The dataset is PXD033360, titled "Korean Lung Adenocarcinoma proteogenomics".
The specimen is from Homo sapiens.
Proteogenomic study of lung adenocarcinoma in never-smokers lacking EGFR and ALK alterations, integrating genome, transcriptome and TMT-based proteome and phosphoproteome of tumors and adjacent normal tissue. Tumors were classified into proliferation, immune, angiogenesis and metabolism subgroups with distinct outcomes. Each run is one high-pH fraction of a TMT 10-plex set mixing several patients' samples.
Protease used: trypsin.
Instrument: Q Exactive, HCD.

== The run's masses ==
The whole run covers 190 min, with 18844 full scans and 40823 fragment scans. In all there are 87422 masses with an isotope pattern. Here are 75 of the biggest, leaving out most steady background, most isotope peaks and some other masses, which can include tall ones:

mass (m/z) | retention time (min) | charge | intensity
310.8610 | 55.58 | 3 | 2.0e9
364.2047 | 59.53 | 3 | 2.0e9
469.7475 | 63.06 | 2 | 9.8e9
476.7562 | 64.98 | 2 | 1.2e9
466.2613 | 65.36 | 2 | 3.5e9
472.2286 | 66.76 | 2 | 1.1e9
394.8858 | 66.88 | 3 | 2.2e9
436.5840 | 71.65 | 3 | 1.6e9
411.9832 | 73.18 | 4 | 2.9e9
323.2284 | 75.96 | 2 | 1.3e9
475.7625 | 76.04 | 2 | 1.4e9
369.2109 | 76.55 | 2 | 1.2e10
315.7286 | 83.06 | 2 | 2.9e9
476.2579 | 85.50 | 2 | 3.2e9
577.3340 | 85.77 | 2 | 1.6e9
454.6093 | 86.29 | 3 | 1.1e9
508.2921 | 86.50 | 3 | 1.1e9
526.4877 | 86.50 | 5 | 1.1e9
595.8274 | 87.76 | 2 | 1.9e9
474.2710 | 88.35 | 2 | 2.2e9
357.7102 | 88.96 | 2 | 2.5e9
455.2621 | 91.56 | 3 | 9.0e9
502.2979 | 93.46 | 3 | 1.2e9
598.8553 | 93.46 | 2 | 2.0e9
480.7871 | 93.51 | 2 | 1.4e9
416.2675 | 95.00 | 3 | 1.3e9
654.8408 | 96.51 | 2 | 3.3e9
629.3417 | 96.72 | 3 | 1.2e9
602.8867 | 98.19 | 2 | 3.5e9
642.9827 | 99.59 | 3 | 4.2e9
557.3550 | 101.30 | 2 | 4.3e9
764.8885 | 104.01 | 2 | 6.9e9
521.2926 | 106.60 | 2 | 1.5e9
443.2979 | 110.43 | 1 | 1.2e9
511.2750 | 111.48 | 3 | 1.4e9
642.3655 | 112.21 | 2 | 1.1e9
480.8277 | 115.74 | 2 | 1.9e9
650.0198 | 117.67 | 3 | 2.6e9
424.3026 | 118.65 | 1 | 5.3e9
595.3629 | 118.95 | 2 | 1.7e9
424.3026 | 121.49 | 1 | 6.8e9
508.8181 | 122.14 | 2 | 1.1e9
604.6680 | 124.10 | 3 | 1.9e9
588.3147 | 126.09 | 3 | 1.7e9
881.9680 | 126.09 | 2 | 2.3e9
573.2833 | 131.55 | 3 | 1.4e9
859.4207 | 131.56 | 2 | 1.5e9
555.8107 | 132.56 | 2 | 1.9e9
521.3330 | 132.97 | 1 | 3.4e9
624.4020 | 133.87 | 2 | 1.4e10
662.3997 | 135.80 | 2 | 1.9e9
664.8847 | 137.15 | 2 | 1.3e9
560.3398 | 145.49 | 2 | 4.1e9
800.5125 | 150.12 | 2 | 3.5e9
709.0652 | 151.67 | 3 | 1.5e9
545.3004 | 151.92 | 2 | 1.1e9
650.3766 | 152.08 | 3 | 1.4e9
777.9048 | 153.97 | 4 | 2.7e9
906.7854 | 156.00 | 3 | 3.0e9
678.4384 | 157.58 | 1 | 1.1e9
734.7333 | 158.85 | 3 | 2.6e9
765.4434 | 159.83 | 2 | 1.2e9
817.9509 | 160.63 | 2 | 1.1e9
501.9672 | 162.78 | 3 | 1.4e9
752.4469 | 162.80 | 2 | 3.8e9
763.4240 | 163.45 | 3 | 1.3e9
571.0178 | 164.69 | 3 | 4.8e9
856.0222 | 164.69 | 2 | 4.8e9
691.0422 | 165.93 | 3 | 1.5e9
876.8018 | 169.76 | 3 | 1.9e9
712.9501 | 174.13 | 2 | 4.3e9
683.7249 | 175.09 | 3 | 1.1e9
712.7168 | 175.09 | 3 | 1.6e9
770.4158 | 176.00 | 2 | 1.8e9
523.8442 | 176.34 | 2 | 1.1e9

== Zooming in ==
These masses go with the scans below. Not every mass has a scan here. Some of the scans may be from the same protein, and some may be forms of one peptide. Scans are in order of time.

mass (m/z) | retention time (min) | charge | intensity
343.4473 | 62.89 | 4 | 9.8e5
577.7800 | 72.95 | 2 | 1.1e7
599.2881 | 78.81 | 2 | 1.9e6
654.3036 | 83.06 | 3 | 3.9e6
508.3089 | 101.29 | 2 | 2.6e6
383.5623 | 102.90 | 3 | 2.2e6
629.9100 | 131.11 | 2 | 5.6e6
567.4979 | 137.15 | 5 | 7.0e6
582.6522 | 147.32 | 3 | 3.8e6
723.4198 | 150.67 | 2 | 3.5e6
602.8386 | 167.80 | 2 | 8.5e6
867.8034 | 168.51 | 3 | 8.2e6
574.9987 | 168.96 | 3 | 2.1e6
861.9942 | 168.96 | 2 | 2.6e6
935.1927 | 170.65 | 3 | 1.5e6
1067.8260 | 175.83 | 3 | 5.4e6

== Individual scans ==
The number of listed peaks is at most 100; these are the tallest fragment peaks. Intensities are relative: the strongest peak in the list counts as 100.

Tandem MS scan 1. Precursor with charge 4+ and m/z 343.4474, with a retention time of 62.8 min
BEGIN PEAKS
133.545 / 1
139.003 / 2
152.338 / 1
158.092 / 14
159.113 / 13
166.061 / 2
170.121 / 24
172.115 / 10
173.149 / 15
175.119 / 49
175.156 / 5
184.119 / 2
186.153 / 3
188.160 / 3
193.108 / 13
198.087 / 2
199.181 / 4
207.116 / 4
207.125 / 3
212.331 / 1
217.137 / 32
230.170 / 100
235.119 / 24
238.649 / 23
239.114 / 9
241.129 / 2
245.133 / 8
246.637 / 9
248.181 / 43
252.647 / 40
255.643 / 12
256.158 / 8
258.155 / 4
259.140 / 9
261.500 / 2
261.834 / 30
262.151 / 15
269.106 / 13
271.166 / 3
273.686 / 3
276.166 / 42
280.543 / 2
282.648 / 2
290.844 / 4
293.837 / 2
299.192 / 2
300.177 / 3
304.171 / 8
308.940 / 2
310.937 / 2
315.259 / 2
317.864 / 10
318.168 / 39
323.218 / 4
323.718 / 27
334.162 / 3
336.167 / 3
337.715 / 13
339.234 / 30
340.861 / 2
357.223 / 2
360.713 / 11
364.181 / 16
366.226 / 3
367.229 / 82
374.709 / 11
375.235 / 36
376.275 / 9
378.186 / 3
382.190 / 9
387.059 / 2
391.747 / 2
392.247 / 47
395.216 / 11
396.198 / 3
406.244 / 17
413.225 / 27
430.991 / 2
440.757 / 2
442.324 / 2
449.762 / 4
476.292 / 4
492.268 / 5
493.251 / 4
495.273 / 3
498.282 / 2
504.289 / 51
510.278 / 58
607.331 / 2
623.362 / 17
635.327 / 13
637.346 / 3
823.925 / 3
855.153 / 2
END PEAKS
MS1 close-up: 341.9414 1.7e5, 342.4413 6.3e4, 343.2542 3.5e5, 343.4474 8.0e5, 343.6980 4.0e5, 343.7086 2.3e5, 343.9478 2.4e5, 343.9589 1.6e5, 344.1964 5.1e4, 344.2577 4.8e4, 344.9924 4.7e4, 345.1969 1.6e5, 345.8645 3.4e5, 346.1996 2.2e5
Leading candidate: [TMT6plex]-HHMILPHTR (prob. 0.99)
What each peak is:
mz,ion
158.09,y1-NH3
175.12,y1
184.12,b1(2+)
207.12,y3(2+)
207.13,internal-PH-CO
217.14,internal-MI-CO
230.17,intact tag
235.12,internal-PH
239.11,internal-HT
245.13,internal-MI
246.64,y4-H2O(2+)
252.65,b2(2+)
255.64,y4(2+)
258.16,y2-H2O
259.14,y2-NH3
269.11,internal-HM
276.17,y2
318.17,b3(2+)
336.17,internal-PHT
339.23,a1
367.23,b1
374.71,b4(2+)
382.19,internal-HMI
395.22,y3-H2O
396.20,y3-NH3
413.23,y3
476.29,a2
492.27,y4-H2O
493.25,y4-NH3
495.27,internal-HMIL
504.29,b2
510.28,y4
607.33,a3
623.36,y5
635.33,b3

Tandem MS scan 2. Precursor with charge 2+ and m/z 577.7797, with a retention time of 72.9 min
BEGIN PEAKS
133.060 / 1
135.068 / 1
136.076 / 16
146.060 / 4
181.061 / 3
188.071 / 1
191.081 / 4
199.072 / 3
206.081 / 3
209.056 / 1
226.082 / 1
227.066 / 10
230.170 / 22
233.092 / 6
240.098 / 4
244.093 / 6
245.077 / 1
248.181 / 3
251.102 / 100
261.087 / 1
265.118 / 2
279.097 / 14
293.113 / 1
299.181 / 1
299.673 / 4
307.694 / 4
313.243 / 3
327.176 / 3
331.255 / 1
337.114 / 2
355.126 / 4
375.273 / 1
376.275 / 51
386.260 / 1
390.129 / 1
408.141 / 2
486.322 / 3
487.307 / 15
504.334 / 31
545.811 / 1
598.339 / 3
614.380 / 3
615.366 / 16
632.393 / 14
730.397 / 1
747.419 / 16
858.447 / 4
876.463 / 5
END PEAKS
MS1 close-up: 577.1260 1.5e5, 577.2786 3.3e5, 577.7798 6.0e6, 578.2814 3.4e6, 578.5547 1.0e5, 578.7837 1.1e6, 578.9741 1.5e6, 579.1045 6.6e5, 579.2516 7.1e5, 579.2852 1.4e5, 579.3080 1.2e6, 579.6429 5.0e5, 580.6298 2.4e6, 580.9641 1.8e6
Leading candidate: DYEDQQK[TMT6plex] (prob. 0.99)
What each peak is:
mz,ion
136.08,imm. Y
227.07,internal-ED-H2O
230.17,intact tag
244.09,internal-DQ
245.08,internal-ED
251.10,a2
261.09,b2-H2O
265.12,internal-YE-CO
279.10,b2
293.11,internal-YE
376.28,y1
390.13,b3-H2O
408.14,b3
486.32,y2-H2O
487.31,y2-NH3
504.33,y2
614.38,y3-H2O
615.37,y3-NH3
632.39,y3
730.40,y4-NH3
747.42,y4
858.45,y5-H2O
876.46,y5

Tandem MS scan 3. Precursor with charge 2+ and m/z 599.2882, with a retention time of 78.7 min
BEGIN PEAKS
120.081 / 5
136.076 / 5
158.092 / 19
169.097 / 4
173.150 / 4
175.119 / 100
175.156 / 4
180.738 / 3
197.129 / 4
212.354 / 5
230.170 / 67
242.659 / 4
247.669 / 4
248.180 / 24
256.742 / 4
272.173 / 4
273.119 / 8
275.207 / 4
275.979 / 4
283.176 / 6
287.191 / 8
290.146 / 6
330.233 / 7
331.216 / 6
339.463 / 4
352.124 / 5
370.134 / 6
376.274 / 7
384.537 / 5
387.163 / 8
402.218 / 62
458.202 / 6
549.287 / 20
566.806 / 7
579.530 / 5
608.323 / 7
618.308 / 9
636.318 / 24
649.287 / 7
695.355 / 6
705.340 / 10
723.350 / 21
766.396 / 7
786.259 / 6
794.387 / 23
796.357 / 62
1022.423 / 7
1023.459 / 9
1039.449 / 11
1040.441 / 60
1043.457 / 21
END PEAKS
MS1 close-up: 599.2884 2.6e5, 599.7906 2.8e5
Leading candidate: [TMT6plex]-GDFSSANN[Deamidated]R (prob. 0.99)
What each peak is:
mz,ion
120.08,imm. F
158.09,y1-NH3
175.12,y1
230.17,intact tag
273.12,y2-NH3
287.19,b1
290.15,y2
387.16,y3-NH3
402.22,b2
458.20,y4-NH3
549.29,b3
608.32,a4
618.31,b4-H2O
636.32,b4
649.29,y6
695.36,a5
705.34,b5-H2O
723.35,b5
766.40,a6
794.39,b6
796.36,y7
1023.46,b8

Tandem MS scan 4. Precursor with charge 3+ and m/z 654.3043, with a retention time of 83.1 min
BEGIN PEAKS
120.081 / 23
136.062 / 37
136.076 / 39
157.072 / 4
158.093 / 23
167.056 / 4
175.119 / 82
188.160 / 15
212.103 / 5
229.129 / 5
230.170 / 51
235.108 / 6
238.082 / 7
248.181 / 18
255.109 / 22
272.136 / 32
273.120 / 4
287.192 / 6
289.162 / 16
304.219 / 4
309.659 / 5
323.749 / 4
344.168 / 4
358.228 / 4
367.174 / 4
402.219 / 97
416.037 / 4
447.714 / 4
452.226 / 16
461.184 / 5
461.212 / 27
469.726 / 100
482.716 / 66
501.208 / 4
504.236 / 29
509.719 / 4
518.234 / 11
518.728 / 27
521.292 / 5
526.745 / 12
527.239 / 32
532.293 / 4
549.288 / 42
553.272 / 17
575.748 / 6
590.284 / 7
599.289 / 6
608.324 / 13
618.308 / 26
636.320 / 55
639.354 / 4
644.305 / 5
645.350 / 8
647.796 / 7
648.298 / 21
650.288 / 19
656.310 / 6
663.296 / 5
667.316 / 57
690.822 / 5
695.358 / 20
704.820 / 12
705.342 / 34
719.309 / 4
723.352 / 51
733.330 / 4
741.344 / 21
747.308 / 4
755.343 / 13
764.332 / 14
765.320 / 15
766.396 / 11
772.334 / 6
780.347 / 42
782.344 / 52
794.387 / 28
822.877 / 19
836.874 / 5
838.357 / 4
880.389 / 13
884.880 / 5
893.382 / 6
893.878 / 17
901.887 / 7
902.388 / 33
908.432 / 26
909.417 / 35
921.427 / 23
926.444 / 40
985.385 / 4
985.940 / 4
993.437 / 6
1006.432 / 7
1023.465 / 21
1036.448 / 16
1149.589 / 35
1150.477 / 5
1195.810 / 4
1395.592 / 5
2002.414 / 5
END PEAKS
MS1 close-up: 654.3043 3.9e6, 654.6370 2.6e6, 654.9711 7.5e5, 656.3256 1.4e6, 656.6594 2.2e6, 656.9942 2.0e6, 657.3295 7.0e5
Relative to scan 3, this peptide measures about 763.33 Da heavier. Recurring here: scan 3's b1, b2, b3, b4, b5, b6, b8 and y1.
Leading candidate: [TMT6plex]-GDFSSANN[Deamidated]RDNTYNR (prob. 0.99)
What each peak is:
mz,ion
120.08,imm. F
136.08,imm. Y
158.09,y1-NH3
175.12,y1
230.17,intact tag
235.11,internal-FS
255.11,internal-SAN-H2O
272.14,y2-NH3
273.12,internal-SAN
287.19,b1
289.16,y2
402.22,b2
452.23,y3
461.21,y7-NH3(2+)
469.73,y7(2+)
501.21,internal-NN[Deamidated]RD
518.23,y8-H2O(2+)
518.73,y8-NH3(2+)
521.29,a3
527.24,y8(2+)
549.29,b3
553.27,y4
575.75,y9-NH3(2+)
590.28,b9(2+)
608.32,a4
618.31,b4-H2O
636.32,b4
647.80,b10(2+)
648.30,prec-H2O(3+)
650.29,y5-NH3
663.30,y11(2+)
667.32,y5
695.36,a5
704.82,b11(2+)
705.34,b5-H2O
723.35,b5
755.34,b12(2+)
764.33,y6-H2O
765.32,y6-NH3
766.40,a6
780.35,y13(2+)
782.34,y6
794.39,b6
836.87,b13(2+)
908.43,b7
921.43,y7-NH3
1006.43,b8-NH3
1023.47,b8
1036.45,y8-NH3
1395.59,y12-NH3

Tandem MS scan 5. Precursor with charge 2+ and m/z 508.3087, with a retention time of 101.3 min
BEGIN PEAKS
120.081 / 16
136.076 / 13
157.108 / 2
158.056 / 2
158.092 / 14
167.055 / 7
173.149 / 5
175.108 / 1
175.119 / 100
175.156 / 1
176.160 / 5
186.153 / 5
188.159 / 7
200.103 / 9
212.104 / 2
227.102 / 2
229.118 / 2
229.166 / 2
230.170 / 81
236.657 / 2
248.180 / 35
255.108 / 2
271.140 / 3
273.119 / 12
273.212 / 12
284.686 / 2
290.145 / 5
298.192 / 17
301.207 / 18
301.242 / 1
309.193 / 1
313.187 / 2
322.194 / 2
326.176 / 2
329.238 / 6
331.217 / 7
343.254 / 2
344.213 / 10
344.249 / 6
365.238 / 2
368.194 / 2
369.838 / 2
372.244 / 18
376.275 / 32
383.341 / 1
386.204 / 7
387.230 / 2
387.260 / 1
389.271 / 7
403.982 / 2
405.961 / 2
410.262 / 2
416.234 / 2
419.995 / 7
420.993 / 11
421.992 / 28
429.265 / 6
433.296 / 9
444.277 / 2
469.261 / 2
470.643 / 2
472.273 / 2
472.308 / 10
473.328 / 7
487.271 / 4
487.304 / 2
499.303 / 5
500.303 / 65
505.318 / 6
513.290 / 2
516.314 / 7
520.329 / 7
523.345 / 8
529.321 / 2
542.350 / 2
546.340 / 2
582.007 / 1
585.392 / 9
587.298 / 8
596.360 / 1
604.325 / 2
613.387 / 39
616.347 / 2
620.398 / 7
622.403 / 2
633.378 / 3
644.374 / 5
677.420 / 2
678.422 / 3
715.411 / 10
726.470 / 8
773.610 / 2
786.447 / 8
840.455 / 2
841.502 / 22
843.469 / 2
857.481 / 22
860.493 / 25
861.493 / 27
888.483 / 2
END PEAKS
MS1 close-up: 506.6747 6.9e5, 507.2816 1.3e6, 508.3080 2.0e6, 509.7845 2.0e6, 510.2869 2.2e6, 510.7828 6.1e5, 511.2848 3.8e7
Leading candidate: [TMT6plex]-AAQILDR (prob. 0.95)
What each peak is:
mz,ion
157.11,y1-H2O
158.09,y1-NH3
175.12,y1
230.17,intact tag
273.12,y2-NH3
273.21,a1
290.15,y2
301.21,b1
313.19,internal-AQI
344.25,a2
372.24,b2
386.20,y3-NH3
472.31,a3
499.30,prec-H2O(2+)
500.30,b3
516.31,y4
585.39,a4
596.36,b4-NH3
613.39,b4
644.37,y5
715.41,y6
726.47,b5
841.50,b6

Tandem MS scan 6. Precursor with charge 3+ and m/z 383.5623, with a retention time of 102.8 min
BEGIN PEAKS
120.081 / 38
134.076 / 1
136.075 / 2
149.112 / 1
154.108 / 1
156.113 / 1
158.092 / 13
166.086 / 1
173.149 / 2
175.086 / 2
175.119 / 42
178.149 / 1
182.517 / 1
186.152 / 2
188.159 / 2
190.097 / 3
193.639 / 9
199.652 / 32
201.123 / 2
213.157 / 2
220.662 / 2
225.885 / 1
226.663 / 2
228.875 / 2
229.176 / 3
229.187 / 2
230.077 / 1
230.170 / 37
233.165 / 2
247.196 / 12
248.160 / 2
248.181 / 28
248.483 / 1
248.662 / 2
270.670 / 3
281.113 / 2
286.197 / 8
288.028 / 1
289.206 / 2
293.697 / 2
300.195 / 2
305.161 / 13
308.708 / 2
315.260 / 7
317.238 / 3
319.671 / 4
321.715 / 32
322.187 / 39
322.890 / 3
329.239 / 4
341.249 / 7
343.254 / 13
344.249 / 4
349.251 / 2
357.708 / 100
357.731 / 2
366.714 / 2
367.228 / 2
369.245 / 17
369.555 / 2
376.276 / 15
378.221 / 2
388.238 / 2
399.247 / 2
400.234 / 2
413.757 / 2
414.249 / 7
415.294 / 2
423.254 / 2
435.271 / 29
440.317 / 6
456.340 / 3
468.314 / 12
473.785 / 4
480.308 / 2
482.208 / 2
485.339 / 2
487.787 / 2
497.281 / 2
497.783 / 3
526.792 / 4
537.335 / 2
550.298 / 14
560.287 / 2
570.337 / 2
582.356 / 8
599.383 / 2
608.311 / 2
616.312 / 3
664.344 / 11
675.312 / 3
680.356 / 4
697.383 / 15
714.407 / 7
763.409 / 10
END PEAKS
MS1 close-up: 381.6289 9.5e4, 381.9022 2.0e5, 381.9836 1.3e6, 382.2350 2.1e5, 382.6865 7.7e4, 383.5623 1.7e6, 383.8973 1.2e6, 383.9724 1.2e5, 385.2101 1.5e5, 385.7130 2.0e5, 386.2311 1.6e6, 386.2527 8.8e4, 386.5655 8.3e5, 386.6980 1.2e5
Leading candidate: [TMT6plex]-RVNDLFR (prob. 0.99)
What each peak is:
mz,ion
120.08,imm. F
158.09,y1-NH3
175.12,y1
193.64,b1(2+)
230.08,internal-ND
230.17,intact tag
300.20,b3(2+)
305.16,y2-NH3
322.19,y2
357.71,b4(2+)
414.25,b5(2+)
435.27,y3
468.31,b2-NH3
485.34,b2
487.79,b6(2+)
550.30,y4
582.36,b3-NH3
599.38,b3
664.34,y5
697.38,b4-NH3
714.41,b4
763.41,y6

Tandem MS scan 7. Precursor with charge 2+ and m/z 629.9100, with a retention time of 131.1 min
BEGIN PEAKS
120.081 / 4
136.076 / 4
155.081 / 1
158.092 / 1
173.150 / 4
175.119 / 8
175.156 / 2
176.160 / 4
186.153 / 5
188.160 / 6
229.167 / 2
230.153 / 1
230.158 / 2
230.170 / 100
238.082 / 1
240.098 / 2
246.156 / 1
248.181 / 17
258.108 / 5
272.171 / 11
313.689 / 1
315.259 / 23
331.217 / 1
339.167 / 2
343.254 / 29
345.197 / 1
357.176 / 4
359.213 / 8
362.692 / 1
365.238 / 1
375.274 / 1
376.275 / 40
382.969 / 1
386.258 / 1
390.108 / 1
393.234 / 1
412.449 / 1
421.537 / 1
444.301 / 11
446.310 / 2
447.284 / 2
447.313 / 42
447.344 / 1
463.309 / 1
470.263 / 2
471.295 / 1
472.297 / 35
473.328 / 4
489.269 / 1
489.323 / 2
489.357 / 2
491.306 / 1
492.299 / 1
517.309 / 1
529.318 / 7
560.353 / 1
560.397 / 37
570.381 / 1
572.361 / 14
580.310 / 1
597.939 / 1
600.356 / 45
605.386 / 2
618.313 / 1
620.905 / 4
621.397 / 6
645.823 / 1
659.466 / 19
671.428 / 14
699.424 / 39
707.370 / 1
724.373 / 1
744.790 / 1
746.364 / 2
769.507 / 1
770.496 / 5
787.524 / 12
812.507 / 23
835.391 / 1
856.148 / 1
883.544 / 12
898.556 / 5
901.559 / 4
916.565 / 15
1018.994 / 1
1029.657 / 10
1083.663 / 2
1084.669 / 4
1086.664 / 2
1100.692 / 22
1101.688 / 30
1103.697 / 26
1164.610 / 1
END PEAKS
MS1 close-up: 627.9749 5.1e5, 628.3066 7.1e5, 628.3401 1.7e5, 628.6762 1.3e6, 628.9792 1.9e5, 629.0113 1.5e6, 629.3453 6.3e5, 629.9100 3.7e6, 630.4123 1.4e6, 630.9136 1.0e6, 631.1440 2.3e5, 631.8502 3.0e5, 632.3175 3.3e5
Leading candidate: [TMT6plex]-LEQVIAK[TMT6plex] (prob. 0.98)
What each peak is:
mz,ion
230.17,intact tag
240.10,internal-EQ-H2O
258.11,internal-EQ
315.26,a1
339.17,internal-EQV-H2O
343.25,b1
357.18,internal-EQV
376.28,y1
444.30,a2
447.31,y2
470.26,internal-EQVI
472.30,b2
560.40,y3
572.36,a3
600.36,b3
620.91,prec-H2O(2+)
621.40,prec-NH3(2+)
659.47,y4
671.43,a4
699.42,b4
770.50,y5-NH3
787.52,y5
812.51,b5
883.54,b6
898.56,y6-H2O
916.57,y6

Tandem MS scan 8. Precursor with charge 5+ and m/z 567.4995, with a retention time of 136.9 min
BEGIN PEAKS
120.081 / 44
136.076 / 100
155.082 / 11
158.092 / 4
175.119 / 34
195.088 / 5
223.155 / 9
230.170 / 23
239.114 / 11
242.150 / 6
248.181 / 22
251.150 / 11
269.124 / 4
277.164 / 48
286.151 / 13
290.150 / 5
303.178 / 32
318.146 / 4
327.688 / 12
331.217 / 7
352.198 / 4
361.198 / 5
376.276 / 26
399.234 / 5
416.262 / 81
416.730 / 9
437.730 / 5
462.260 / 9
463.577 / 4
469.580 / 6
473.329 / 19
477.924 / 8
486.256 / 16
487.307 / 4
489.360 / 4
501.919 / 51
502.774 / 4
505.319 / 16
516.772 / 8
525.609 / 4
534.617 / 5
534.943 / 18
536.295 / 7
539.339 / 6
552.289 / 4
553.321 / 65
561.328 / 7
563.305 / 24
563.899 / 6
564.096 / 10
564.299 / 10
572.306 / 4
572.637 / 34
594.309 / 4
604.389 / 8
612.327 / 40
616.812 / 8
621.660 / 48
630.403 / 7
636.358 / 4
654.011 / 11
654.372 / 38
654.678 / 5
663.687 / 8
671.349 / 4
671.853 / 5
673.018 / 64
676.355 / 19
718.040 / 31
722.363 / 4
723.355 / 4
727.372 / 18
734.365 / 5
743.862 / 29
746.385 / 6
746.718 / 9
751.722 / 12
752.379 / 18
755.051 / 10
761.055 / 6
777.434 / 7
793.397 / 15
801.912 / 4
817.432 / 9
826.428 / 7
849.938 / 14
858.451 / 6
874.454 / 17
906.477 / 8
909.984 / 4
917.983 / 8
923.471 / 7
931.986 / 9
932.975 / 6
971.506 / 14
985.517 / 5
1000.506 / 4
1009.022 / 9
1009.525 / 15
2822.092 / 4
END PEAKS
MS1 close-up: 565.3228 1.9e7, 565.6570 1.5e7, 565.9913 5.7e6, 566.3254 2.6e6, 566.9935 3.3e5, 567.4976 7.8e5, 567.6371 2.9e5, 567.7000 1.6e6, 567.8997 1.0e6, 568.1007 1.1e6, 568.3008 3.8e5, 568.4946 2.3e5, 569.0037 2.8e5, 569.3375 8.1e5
Leading candidate: [TMT6plex]-TMVDRAEAERDVLFPGYTHLQR (prob. 0.99)
What each peak is:
mz,ion
120.08,imm. F
136.08,imm. Y
155.08,internal-PG
158.09,y1-NH3
175.12,y1
223.16,internal-HL-CO
230.17,intact tag
239.11,internal-TH
242.15,internal-LQ
251.15,internal-HL
277.16,y4(2+)
286.15,y2-NH3
303.18,y2
318.15,internal-PGY
327.69,y5(2+)
331.22,b1
352.20,internal-THL
399.23,y3-NH3
416.26,y3
416.73,b5(2+)
437.73,y7(2+)
462.26,b2
463.58,b10(3+)
486.26,y8(2+)
501.92,b11(3+)
516.77,b7(2+)
534.94,b12(3+)
536.30,y4-NH3
552.29,b8(2+)
553.32,y4
561.33,b3
563.90,prec-H2O(5+)
564.10,prec-NH3(5+)
564.30,prec-NH3(5+) iso1
572.64,b13(3+)
616.81,b9(2+)
621.66,b14(3+)
636.36,y5-H2O
654.01,b15(3+)
654.37,y5
673.02,b16(3+)
676.36,b4
727.37,b17(3+)
743.86,b11-NH3(2+)
752.38,b11(2+)
761.06,b18(3+)
793.40,b12-NH3(2+)
801.91,b12(2+)
817.43,y6
849.94,b13-NH3(2+)
858.45,b13(2+)
874.45,y7
923.47,b14-NH3(2+)
931.99,b14(2+)
971.51,y8
1000.51,b16-NH3(2+)
1009.02,b16(2+)
1009.53,b16(2+) iso1

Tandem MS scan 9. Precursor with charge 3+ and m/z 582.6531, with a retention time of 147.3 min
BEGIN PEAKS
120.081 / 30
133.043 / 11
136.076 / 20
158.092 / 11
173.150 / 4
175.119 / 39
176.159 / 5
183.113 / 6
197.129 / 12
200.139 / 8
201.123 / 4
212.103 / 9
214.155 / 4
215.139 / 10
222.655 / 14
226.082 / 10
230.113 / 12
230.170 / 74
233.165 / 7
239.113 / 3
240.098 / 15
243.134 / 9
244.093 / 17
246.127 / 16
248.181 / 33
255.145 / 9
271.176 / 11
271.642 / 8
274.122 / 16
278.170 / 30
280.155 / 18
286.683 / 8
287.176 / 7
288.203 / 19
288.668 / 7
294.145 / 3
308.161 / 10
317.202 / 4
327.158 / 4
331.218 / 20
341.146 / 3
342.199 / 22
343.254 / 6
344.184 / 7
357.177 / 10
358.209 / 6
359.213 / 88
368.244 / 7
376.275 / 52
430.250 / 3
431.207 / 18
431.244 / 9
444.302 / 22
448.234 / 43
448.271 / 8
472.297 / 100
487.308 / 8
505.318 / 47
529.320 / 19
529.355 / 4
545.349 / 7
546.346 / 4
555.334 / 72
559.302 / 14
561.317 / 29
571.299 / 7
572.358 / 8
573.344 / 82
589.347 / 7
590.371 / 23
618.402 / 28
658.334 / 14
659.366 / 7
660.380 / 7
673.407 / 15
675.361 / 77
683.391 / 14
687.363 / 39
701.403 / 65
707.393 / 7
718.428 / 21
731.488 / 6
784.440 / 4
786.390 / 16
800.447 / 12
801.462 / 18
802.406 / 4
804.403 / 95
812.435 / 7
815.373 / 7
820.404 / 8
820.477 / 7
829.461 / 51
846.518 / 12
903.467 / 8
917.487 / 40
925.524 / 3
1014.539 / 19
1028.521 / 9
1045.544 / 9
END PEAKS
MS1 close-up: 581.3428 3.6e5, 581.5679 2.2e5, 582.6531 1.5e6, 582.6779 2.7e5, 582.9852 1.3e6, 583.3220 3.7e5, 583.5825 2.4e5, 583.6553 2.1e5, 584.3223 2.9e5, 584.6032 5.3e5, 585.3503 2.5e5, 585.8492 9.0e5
Leading candidate: [TMT6plex]-EITQQLENIC[Carbamidomethyl]LR (prob. 0.99)
What each peak is:
mz,ion
133.04,imm. C(cam)
158.09,y1-NH3
175.12,y1
197.13,internal-IT-H2O
212.10,internal-TQ-H2O
215.14,internal-IT
226.08,internal-EN-H2O
230.11,internal-TQ
230.17,intact tag
243.13,internal-LE
244.09,internal-EN
246.13,internal-IC[Carbamidomethyl]-CO
271.18,y2-NH3
274.12,internal-IC[Carbamidomethyl]
288.20,y2
331.22,a1
357.18,internal-LEN
359.21,b1
431.21,y3-NH3
444.30,a2
448.23,y3
472.30,b2
545.35,a3
555.33,b3-H2O
561.32,y4
573.34,b3
658.33,y5-NH3
673.41,a4
675.36,y5
683.39,b4-H2O
701.40,b4
786.39,y6-H2O
801.46,a5
804.40,y6
812.44,b5-NH3
829.46,b5
917.49,y7
925.52,b6-NH3
1028.52,y8-NH3
1045.54,y8

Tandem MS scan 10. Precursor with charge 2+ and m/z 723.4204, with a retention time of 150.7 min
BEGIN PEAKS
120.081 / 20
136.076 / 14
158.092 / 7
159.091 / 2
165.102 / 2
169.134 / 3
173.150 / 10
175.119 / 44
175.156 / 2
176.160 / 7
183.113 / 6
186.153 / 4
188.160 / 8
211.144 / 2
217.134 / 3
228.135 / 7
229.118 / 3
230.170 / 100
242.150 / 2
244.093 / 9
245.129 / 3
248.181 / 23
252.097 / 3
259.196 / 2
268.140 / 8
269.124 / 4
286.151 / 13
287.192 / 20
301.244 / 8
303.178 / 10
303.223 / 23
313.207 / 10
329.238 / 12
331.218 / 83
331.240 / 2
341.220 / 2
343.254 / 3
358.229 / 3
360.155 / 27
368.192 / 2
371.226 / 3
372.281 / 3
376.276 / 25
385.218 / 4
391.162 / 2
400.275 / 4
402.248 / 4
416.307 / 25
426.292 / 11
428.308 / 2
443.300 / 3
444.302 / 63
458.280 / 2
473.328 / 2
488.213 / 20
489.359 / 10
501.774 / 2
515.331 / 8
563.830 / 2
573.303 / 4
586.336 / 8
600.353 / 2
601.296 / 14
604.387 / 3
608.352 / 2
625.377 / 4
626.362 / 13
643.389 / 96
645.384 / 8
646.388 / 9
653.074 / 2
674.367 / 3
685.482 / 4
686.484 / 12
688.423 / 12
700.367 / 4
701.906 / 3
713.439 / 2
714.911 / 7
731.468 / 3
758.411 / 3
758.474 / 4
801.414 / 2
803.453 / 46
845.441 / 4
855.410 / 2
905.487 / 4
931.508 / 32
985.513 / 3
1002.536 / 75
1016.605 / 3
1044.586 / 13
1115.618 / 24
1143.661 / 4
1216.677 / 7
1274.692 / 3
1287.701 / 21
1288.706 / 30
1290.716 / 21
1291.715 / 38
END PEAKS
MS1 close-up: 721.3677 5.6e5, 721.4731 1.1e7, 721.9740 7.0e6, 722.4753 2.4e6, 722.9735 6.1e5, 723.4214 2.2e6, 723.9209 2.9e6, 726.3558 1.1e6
Leading candidate: [TMT6plex]-TLPFDQLVQR (prob. 0.99)
What each peak is:
mz,ion
120.08,imm. F
158.09,y1-NH3
175.12,y1
211.14,internal-LP
217.13,internal-PF-CO
228.14,internal-VQ
230.17,intact tag
242.15,internal-QL
244.09,internal-DQ
245.13,internal-PF
286.15,y2-NH3
303.18,y2
303.22,a1
331.22,b1
341.22,internal-QLV
360.16,internal-PFD
385.22,y3-NH3
391.16,internal-FDQ
402.25,y3
416.31,a2
426.29,b2-H2O
444.30,b2
488.21,internal-PFDQ
501.77,y8(2+)
515.33,y4
601.30,internal-PFDQL
626.36,y5-NH3
643.39,y5
688.42,b4
700.37,internal-PFDQLV
714.91,prec-NH3(2+)
758.41,y6
803.45,b5
905.49,y7
931.51,b6
985.51,y8-NH3
1002.54,y8
1016.61,a7
1044.59,b7
1115.62,y9
1143.66,b8

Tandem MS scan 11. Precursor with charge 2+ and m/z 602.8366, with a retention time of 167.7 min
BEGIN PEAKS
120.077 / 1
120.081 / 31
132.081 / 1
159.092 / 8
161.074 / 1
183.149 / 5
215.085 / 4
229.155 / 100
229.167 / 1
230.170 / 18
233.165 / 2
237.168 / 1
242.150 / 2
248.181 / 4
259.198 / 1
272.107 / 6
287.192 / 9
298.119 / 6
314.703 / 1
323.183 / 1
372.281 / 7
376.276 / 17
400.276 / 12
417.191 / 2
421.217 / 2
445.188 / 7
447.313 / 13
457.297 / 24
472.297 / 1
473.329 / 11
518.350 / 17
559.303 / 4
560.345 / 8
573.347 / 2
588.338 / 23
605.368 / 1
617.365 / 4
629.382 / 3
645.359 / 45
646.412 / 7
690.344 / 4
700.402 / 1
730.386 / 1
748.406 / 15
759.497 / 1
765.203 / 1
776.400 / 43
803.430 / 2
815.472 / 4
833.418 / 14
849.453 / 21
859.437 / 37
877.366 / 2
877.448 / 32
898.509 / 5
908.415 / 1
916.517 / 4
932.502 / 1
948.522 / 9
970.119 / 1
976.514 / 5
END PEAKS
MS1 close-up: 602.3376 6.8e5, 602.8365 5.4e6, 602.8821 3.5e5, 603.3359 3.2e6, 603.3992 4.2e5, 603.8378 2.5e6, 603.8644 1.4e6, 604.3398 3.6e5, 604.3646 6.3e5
Leading candidate: [TMT6plex]-GIGMGMTVPI (prob. 0.99)
What each peak is:
mz,ion
229.16,y2
230.17,intact tag
259.20,a1
287.19,b1
372.28,a2
400.28,b2
457.30,b3
560.35,a4
588.34,b4
617.37,a5
645.36,b5
748.41,a6
776.40,b6
849.45,a7
859.44,b7-H2O
877.45,b7
948.52,a8
976.51,b8

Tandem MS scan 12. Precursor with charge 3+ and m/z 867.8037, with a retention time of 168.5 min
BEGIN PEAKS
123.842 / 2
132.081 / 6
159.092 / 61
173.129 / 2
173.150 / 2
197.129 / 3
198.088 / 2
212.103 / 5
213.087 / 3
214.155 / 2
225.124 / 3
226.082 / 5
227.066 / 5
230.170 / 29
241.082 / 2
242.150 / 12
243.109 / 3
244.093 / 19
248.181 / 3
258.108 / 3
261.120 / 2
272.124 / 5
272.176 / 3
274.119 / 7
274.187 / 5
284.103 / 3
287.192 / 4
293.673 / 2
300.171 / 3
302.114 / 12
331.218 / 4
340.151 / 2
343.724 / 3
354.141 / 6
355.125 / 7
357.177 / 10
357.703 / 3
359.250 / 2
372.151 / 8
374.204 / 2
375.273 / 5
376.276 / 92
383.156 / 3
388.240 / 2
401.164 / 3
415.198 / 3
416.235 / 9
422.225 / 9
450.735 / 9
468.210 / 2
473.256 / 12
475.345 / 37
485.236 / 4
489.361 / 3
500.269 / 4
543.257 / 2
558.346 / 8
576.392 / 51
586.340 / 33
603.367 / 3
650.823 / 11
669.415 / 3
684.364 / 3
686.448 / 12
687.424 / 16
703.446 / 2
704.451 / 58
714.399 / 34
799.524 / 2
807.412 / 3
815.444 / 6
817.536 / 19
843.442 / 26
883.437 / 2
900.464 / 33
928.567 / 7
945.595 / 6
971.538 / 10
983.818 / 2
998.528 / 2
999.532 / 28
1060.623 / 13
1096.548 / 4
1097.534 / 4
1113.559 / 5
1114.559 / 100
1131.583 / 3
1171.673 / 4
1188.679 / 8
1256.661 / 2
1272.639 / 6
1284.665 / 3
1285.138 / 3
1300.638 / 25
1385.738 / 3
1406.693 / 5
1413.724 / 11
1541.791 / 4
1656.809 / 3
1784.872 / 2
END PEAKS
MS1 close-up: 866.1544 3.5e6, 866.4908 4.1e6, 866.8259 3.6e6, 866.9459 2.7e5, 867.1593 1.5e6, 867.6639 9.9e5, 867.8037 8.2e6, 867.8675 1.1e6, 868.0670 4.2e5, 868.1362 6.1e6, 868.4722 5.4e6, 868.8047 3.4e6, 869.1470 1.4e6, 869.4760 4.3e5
Leading candidate: [TMT6plex]-GEGLQEGVDWLQDQIQTVK[TMT6plex] (prob. 0.99)
What each peak is:
mz,ion
159.09,imm. W
214.16,internal-LQ-CO
230.17,intact tag
242.15,internal-LQ
244.09,internal-QD
258.11,internal-QE
272.12,internal-GVD
272.18,internal-WL-CO
274.12,internal-DW-CO
287.19,b1
300.17,internal-WL
302.11,internal-DW
343.72,y4-H2O(2+)
357.18,internal-LQD
359.25,y1-NH3
372.15,internal-QDQ
376.28,y1
388.24,a2
401.16,internal-EGVD
415.20,internal-DWL
416.24,b2
473.26,b3
475.35,y2
485.24,internal-LQDQ
543.26,internal-DWLQ
558.35,a4
576.39,y3
586.34,b4
687.42,y4-NH3
704.45,y4
714.40,b5
799.52,y5-H2O
815.44,a6
817.54,y5
843.44,b6
883.44,b7-NH3
900.46,b7
928.57,y6-NH3
945.60,y6
971.54,a8
999.53,b8
1060.62,y7
1096.55,b9-H2O
1097.53,b9-NH3
1114.56,b9
1188.68,y8
1272.64,a10
1300.64,b10
1413.72,b11
1541.79,b12
1656.81,b13
1784.87,b14

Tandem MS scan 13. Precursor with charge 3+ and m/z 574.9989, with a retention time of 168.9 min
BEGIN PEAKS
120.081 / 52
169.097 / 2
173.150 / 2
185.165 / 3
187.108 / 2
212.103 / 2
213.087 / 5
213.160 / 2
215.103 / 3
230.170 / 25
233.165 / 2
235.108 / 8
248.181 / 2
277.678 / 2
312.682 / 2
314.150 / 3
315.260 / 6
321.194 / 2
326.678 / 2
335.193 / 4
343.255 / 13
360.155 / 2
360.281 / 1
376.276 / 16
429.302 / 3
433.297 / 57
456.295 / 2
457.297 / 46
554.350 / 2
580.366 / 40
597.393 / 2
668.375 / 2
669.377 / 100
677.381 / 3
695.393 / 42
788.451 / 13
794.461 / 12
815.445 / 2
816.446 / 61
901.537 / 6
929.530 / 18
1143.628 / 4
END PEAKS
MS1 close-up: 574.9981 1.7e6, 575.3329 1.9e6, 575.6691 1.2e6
Leading candidate: [TMT6plex]-LNPN[Deamidated]FLVDFGK[TMT6plex] (prob. 0.99)
What each peak is:
mz,ion
120.08,imm. F
185.17,internal-LV-CO
187.11,internal-VD-CO
212.10,internal-NP
213.09,internal-PN[Deamidated]
213.16,internal-LV
215.10,internal-VD
230.17,intact tag
315.26,a1
343.26,b1
360.16,internal-PN[Deamidated]F
376.28,y1
429.30,a2
433.30,y2
457.30,b2
554.35,b3
580.37,y3
669.38,b4
677.38,y4-H2O
695.39,y4
788.45,a5
794.46,y5
816.45,b5
901.54,a6
929.53,b6
1143.63,b8

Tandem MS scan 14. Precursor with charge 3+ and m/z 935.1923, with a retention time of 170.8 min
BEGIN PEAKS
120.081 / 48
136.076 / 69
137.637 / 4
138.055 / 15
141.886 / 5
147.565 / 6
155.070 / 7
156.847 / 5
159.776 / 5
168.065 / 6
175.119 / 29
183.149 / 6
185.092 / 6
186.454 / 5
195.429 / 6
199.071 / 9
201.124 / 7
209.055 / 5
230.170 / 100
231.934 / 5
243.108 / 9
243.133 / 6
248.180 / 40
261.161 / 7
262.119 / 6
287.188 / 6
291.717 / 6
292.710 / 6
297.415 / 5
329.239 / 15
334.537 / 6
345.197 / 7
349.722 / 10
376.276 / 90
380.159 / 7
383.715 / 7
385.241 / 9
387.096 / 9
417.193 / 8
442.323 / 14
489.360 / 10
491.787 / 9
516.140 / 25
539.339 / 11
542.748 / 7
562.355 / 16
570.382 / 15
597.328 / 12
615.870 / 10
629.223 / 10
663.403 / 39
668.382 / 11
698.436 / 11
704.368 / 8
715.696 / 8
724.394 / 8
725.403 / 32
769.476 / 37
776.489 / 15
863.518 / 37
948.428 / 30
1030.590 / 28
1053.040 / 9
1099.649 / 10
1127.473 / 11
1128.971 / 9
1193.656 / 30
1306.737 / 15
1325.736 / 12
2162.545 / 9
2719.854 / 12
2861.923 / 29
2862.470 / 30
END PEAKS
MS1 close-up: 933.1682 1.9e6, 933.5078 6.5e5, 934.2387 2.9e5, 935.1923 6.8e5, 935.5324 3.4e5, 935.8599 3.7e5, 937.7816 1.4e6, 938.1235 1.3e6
Leading candidate: [TMT6plex]-VLQQAFNYLNQGVVHSITWK[TMT6plex] (prob. 0.99)
What each peak is:
mz,ion
120.08,imm. F
136.08,imm. Y
201.12,internal-SI
230.17,intact tag
243.11,internal-NQ
262.12,internal-FN
329.24,b1
376.28,y1
442.32,b2
491.79,y6-H2O(2+)
562.36,y2
570.38,b3
663.40,y3
698.44,b4
769.48,b5
776.49,y4
863.52,y5
1030.59,b7
1099.65,y7
1193.66,b8
1306.74,b9

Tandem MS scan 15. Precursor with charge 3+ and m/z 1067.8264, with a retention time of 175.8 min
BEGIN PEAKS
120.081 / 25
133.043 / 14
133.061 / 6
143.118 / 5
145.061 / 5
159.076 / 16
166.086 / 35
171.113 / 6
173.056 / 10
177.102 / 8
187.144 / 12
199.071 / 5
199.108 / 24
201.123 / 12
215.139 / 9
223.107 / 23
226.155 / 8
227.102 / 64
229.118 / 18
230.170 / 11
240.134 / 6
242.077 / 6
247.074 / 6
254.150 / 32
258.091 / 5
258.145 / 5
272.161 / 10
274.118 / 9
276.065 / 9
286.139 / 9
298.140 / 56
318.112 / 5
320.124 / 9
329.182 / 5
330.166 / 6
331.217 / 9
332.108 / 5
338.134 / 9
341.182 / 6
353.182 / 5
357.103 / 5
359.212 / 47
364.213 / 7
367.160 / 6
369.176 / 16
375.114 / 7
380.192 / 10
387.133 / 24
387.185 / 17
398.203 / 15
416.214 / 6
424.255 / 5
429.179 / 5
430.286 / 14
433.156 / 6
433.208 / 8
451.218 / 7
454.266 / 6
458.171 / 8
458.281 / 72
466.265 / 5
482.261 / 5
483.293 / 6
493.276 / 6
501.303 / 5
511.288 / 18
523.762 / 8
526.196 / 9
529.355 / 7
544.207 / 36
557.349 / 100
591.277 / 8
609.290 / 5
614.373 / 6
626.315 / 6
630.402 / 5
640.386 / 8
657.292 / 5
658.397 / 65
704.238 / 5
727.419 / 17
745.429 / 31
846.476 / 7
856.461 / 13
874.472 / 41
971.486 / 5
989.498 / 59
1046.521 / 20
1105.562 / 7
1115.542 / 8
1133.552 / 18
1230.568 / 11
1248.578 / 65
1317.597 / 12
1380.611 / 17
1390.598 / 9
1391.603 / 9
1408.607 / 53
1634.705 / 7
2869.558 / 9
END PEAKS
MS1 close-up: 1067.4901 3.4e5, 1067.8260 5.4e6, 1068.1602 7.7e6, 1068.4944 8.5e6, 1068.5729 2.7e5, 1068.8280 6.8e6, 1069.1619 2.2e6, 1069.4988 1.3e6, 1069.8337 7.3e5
Leading candidate: [TMT6plex]-EVVTSEDGSDC[Carbamidomethyl]PEAMDLGTLSGIGTLDGF (prob. 0.99)
What each peak is:
mz,ion
120.08,imm. F
133.04,imm. C(cam)
143.12,internal-LG-CO
145.06,internal-GS
159.08,internal-GT
166.09,y1
171.11,internal-LG
173.06,internal-DG
187.14,internal-TL-CO
199.11,internal-PE-CO
201.12,internal-VT
215.14,internal-TL
223.11,y2
227.10,internal-PE
229.12,internal-DL
230.17,intact tag
240.13,internal-LSG-H2O
247.07,internal-MD
254.15,internal-LGT-H2O
258.09,internal-C[Carbamidomethyl]P
258.15,internal-LSG
272.16,internal-LGT
276.07,internal-DC[Carbamidomethyl]
286.14,internal-DLG
298.14,internal-PEA
318.11,internal-AMD
320.12,y3-H2O
329.18,internal-GIGT
330.17,internal-TLD
331.22,a1
332.11,internal-SED
338.13,y3
359.21,b1
375.11,internal-DGSD
387.13,internal-C[Carbamidomethyl]PE
387.19,internal-DLGT
429.18,internal-PEAM
430.29,a2
433.16,internal-TSED
433.21,y4-H2O
451.22,y4
458.17,internal-C[Carbamidomethyl]PEA
458.28,b2
529.36,a3
544.21,internal-PEAMD
557.35,b3
591.28,y6-H2O
609.29,y6
630.40,a4
640.39,b4-H2O
657.29,internal-PEAMDL
658.40,b4
727.42,b5-H2O
745.43,b5
846.48,a6
856.46,b6-H2O
874.47,b6
971.49,b7-H2O
989.50,b7
1046.52,b8
1105.56,a9
1115.54,b9-H2O
1133.55,b9
1230.57,b10-H2O
1248.58,b10
1380.61,a11
1390.60,b11-H2O
1391.60,b11-H2O iso1
1408.61,b11
1634.71,b13

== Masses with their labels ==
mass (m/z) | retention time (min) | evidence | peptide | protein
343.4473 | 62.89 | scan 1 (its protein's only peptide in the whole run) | [TMT6plex]-HHMILPHTR | FASTKD5 (rests on one peptide)
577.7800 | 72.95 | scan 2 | DYEDQQK[TMT6plex] | FGA
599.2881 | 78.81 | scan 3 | [TMT6plex]-GDFSSANN[Deamidated]R | FGA
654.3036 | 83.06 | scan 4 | [TMT6plex]-GDFSSANN[Deamidated]RDNTYNR | FGA
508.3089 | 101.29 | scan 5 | [TMT6plex]-AAQILDR | TYW5
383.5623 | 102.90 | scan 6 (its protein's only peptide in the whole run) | [TMT6plex]-RVNDLFR | UCKL1 (rests on one peptide)
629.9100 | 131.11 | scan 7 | [TMT6plex]-LEQVIAK[TMT6plex] | FGA (or a close relative)
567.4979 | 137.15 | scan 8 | [TMT6plex]-TMVDRAEAERDVLFPGYTHLQR | ASL
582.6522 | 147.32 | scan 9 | [TMT6plex]-EITQQLENIC[Carbamidomethyl]LR | IPO8
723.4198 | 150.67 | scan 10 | [TMT6plex]-TLPFDQLVQR | TYW5
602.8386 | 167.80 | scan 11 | [TMT6plex]-GIGMGMTVPI | HEBP1
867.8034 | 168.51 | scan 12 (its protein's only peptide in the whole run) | [TMT6plex]-GEGLQEGVDWLQDQIQTVK[TMT6plex] | ARL6 (rests on one peptide)
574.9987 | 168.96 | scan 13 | [TMT6plex]-LNPN[Deamidated]FLVDFGK[TMT6plex] | SELENBP1
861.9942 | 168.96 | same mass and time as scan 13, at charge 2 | [TMT6plex]-LNPN[Deamidated]FLVDFGK[TMT6plex] | SELENBP1
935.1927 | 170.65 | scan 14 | [TMT6plex]-VLQQAFNYLNQGVVHSITWK[TMT6plex] | IPO8
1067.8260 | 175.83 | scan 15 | [TMT6plex]-EVVTSEDGSDC[Carbamidomethyl]PEAMDLGTLSGIGTLDGF | FGA

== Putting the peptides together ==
- Scans 2, 3, 4, 7 and 15: 5 peptides of Fibrinogen alpha chain (FGA, P02671). These scans cover residues 115-129, 196-202, 204-210 and 481-509 of its 866 residues. 1 of the peptides could also come from a close relative.
- Scans 5 and 10: 2 peptides of tRNA wybutosine-synthesizing protein 5 (TYW5, A2RUC4). These scans cover residues 79-88 and 275-281 of its 315 residues.
- Scans 9 and 14: 2 peptides of Importin-8 (IPO8, O15397). These scans cover residues 322-341 and 627-638 of its 1037 residues.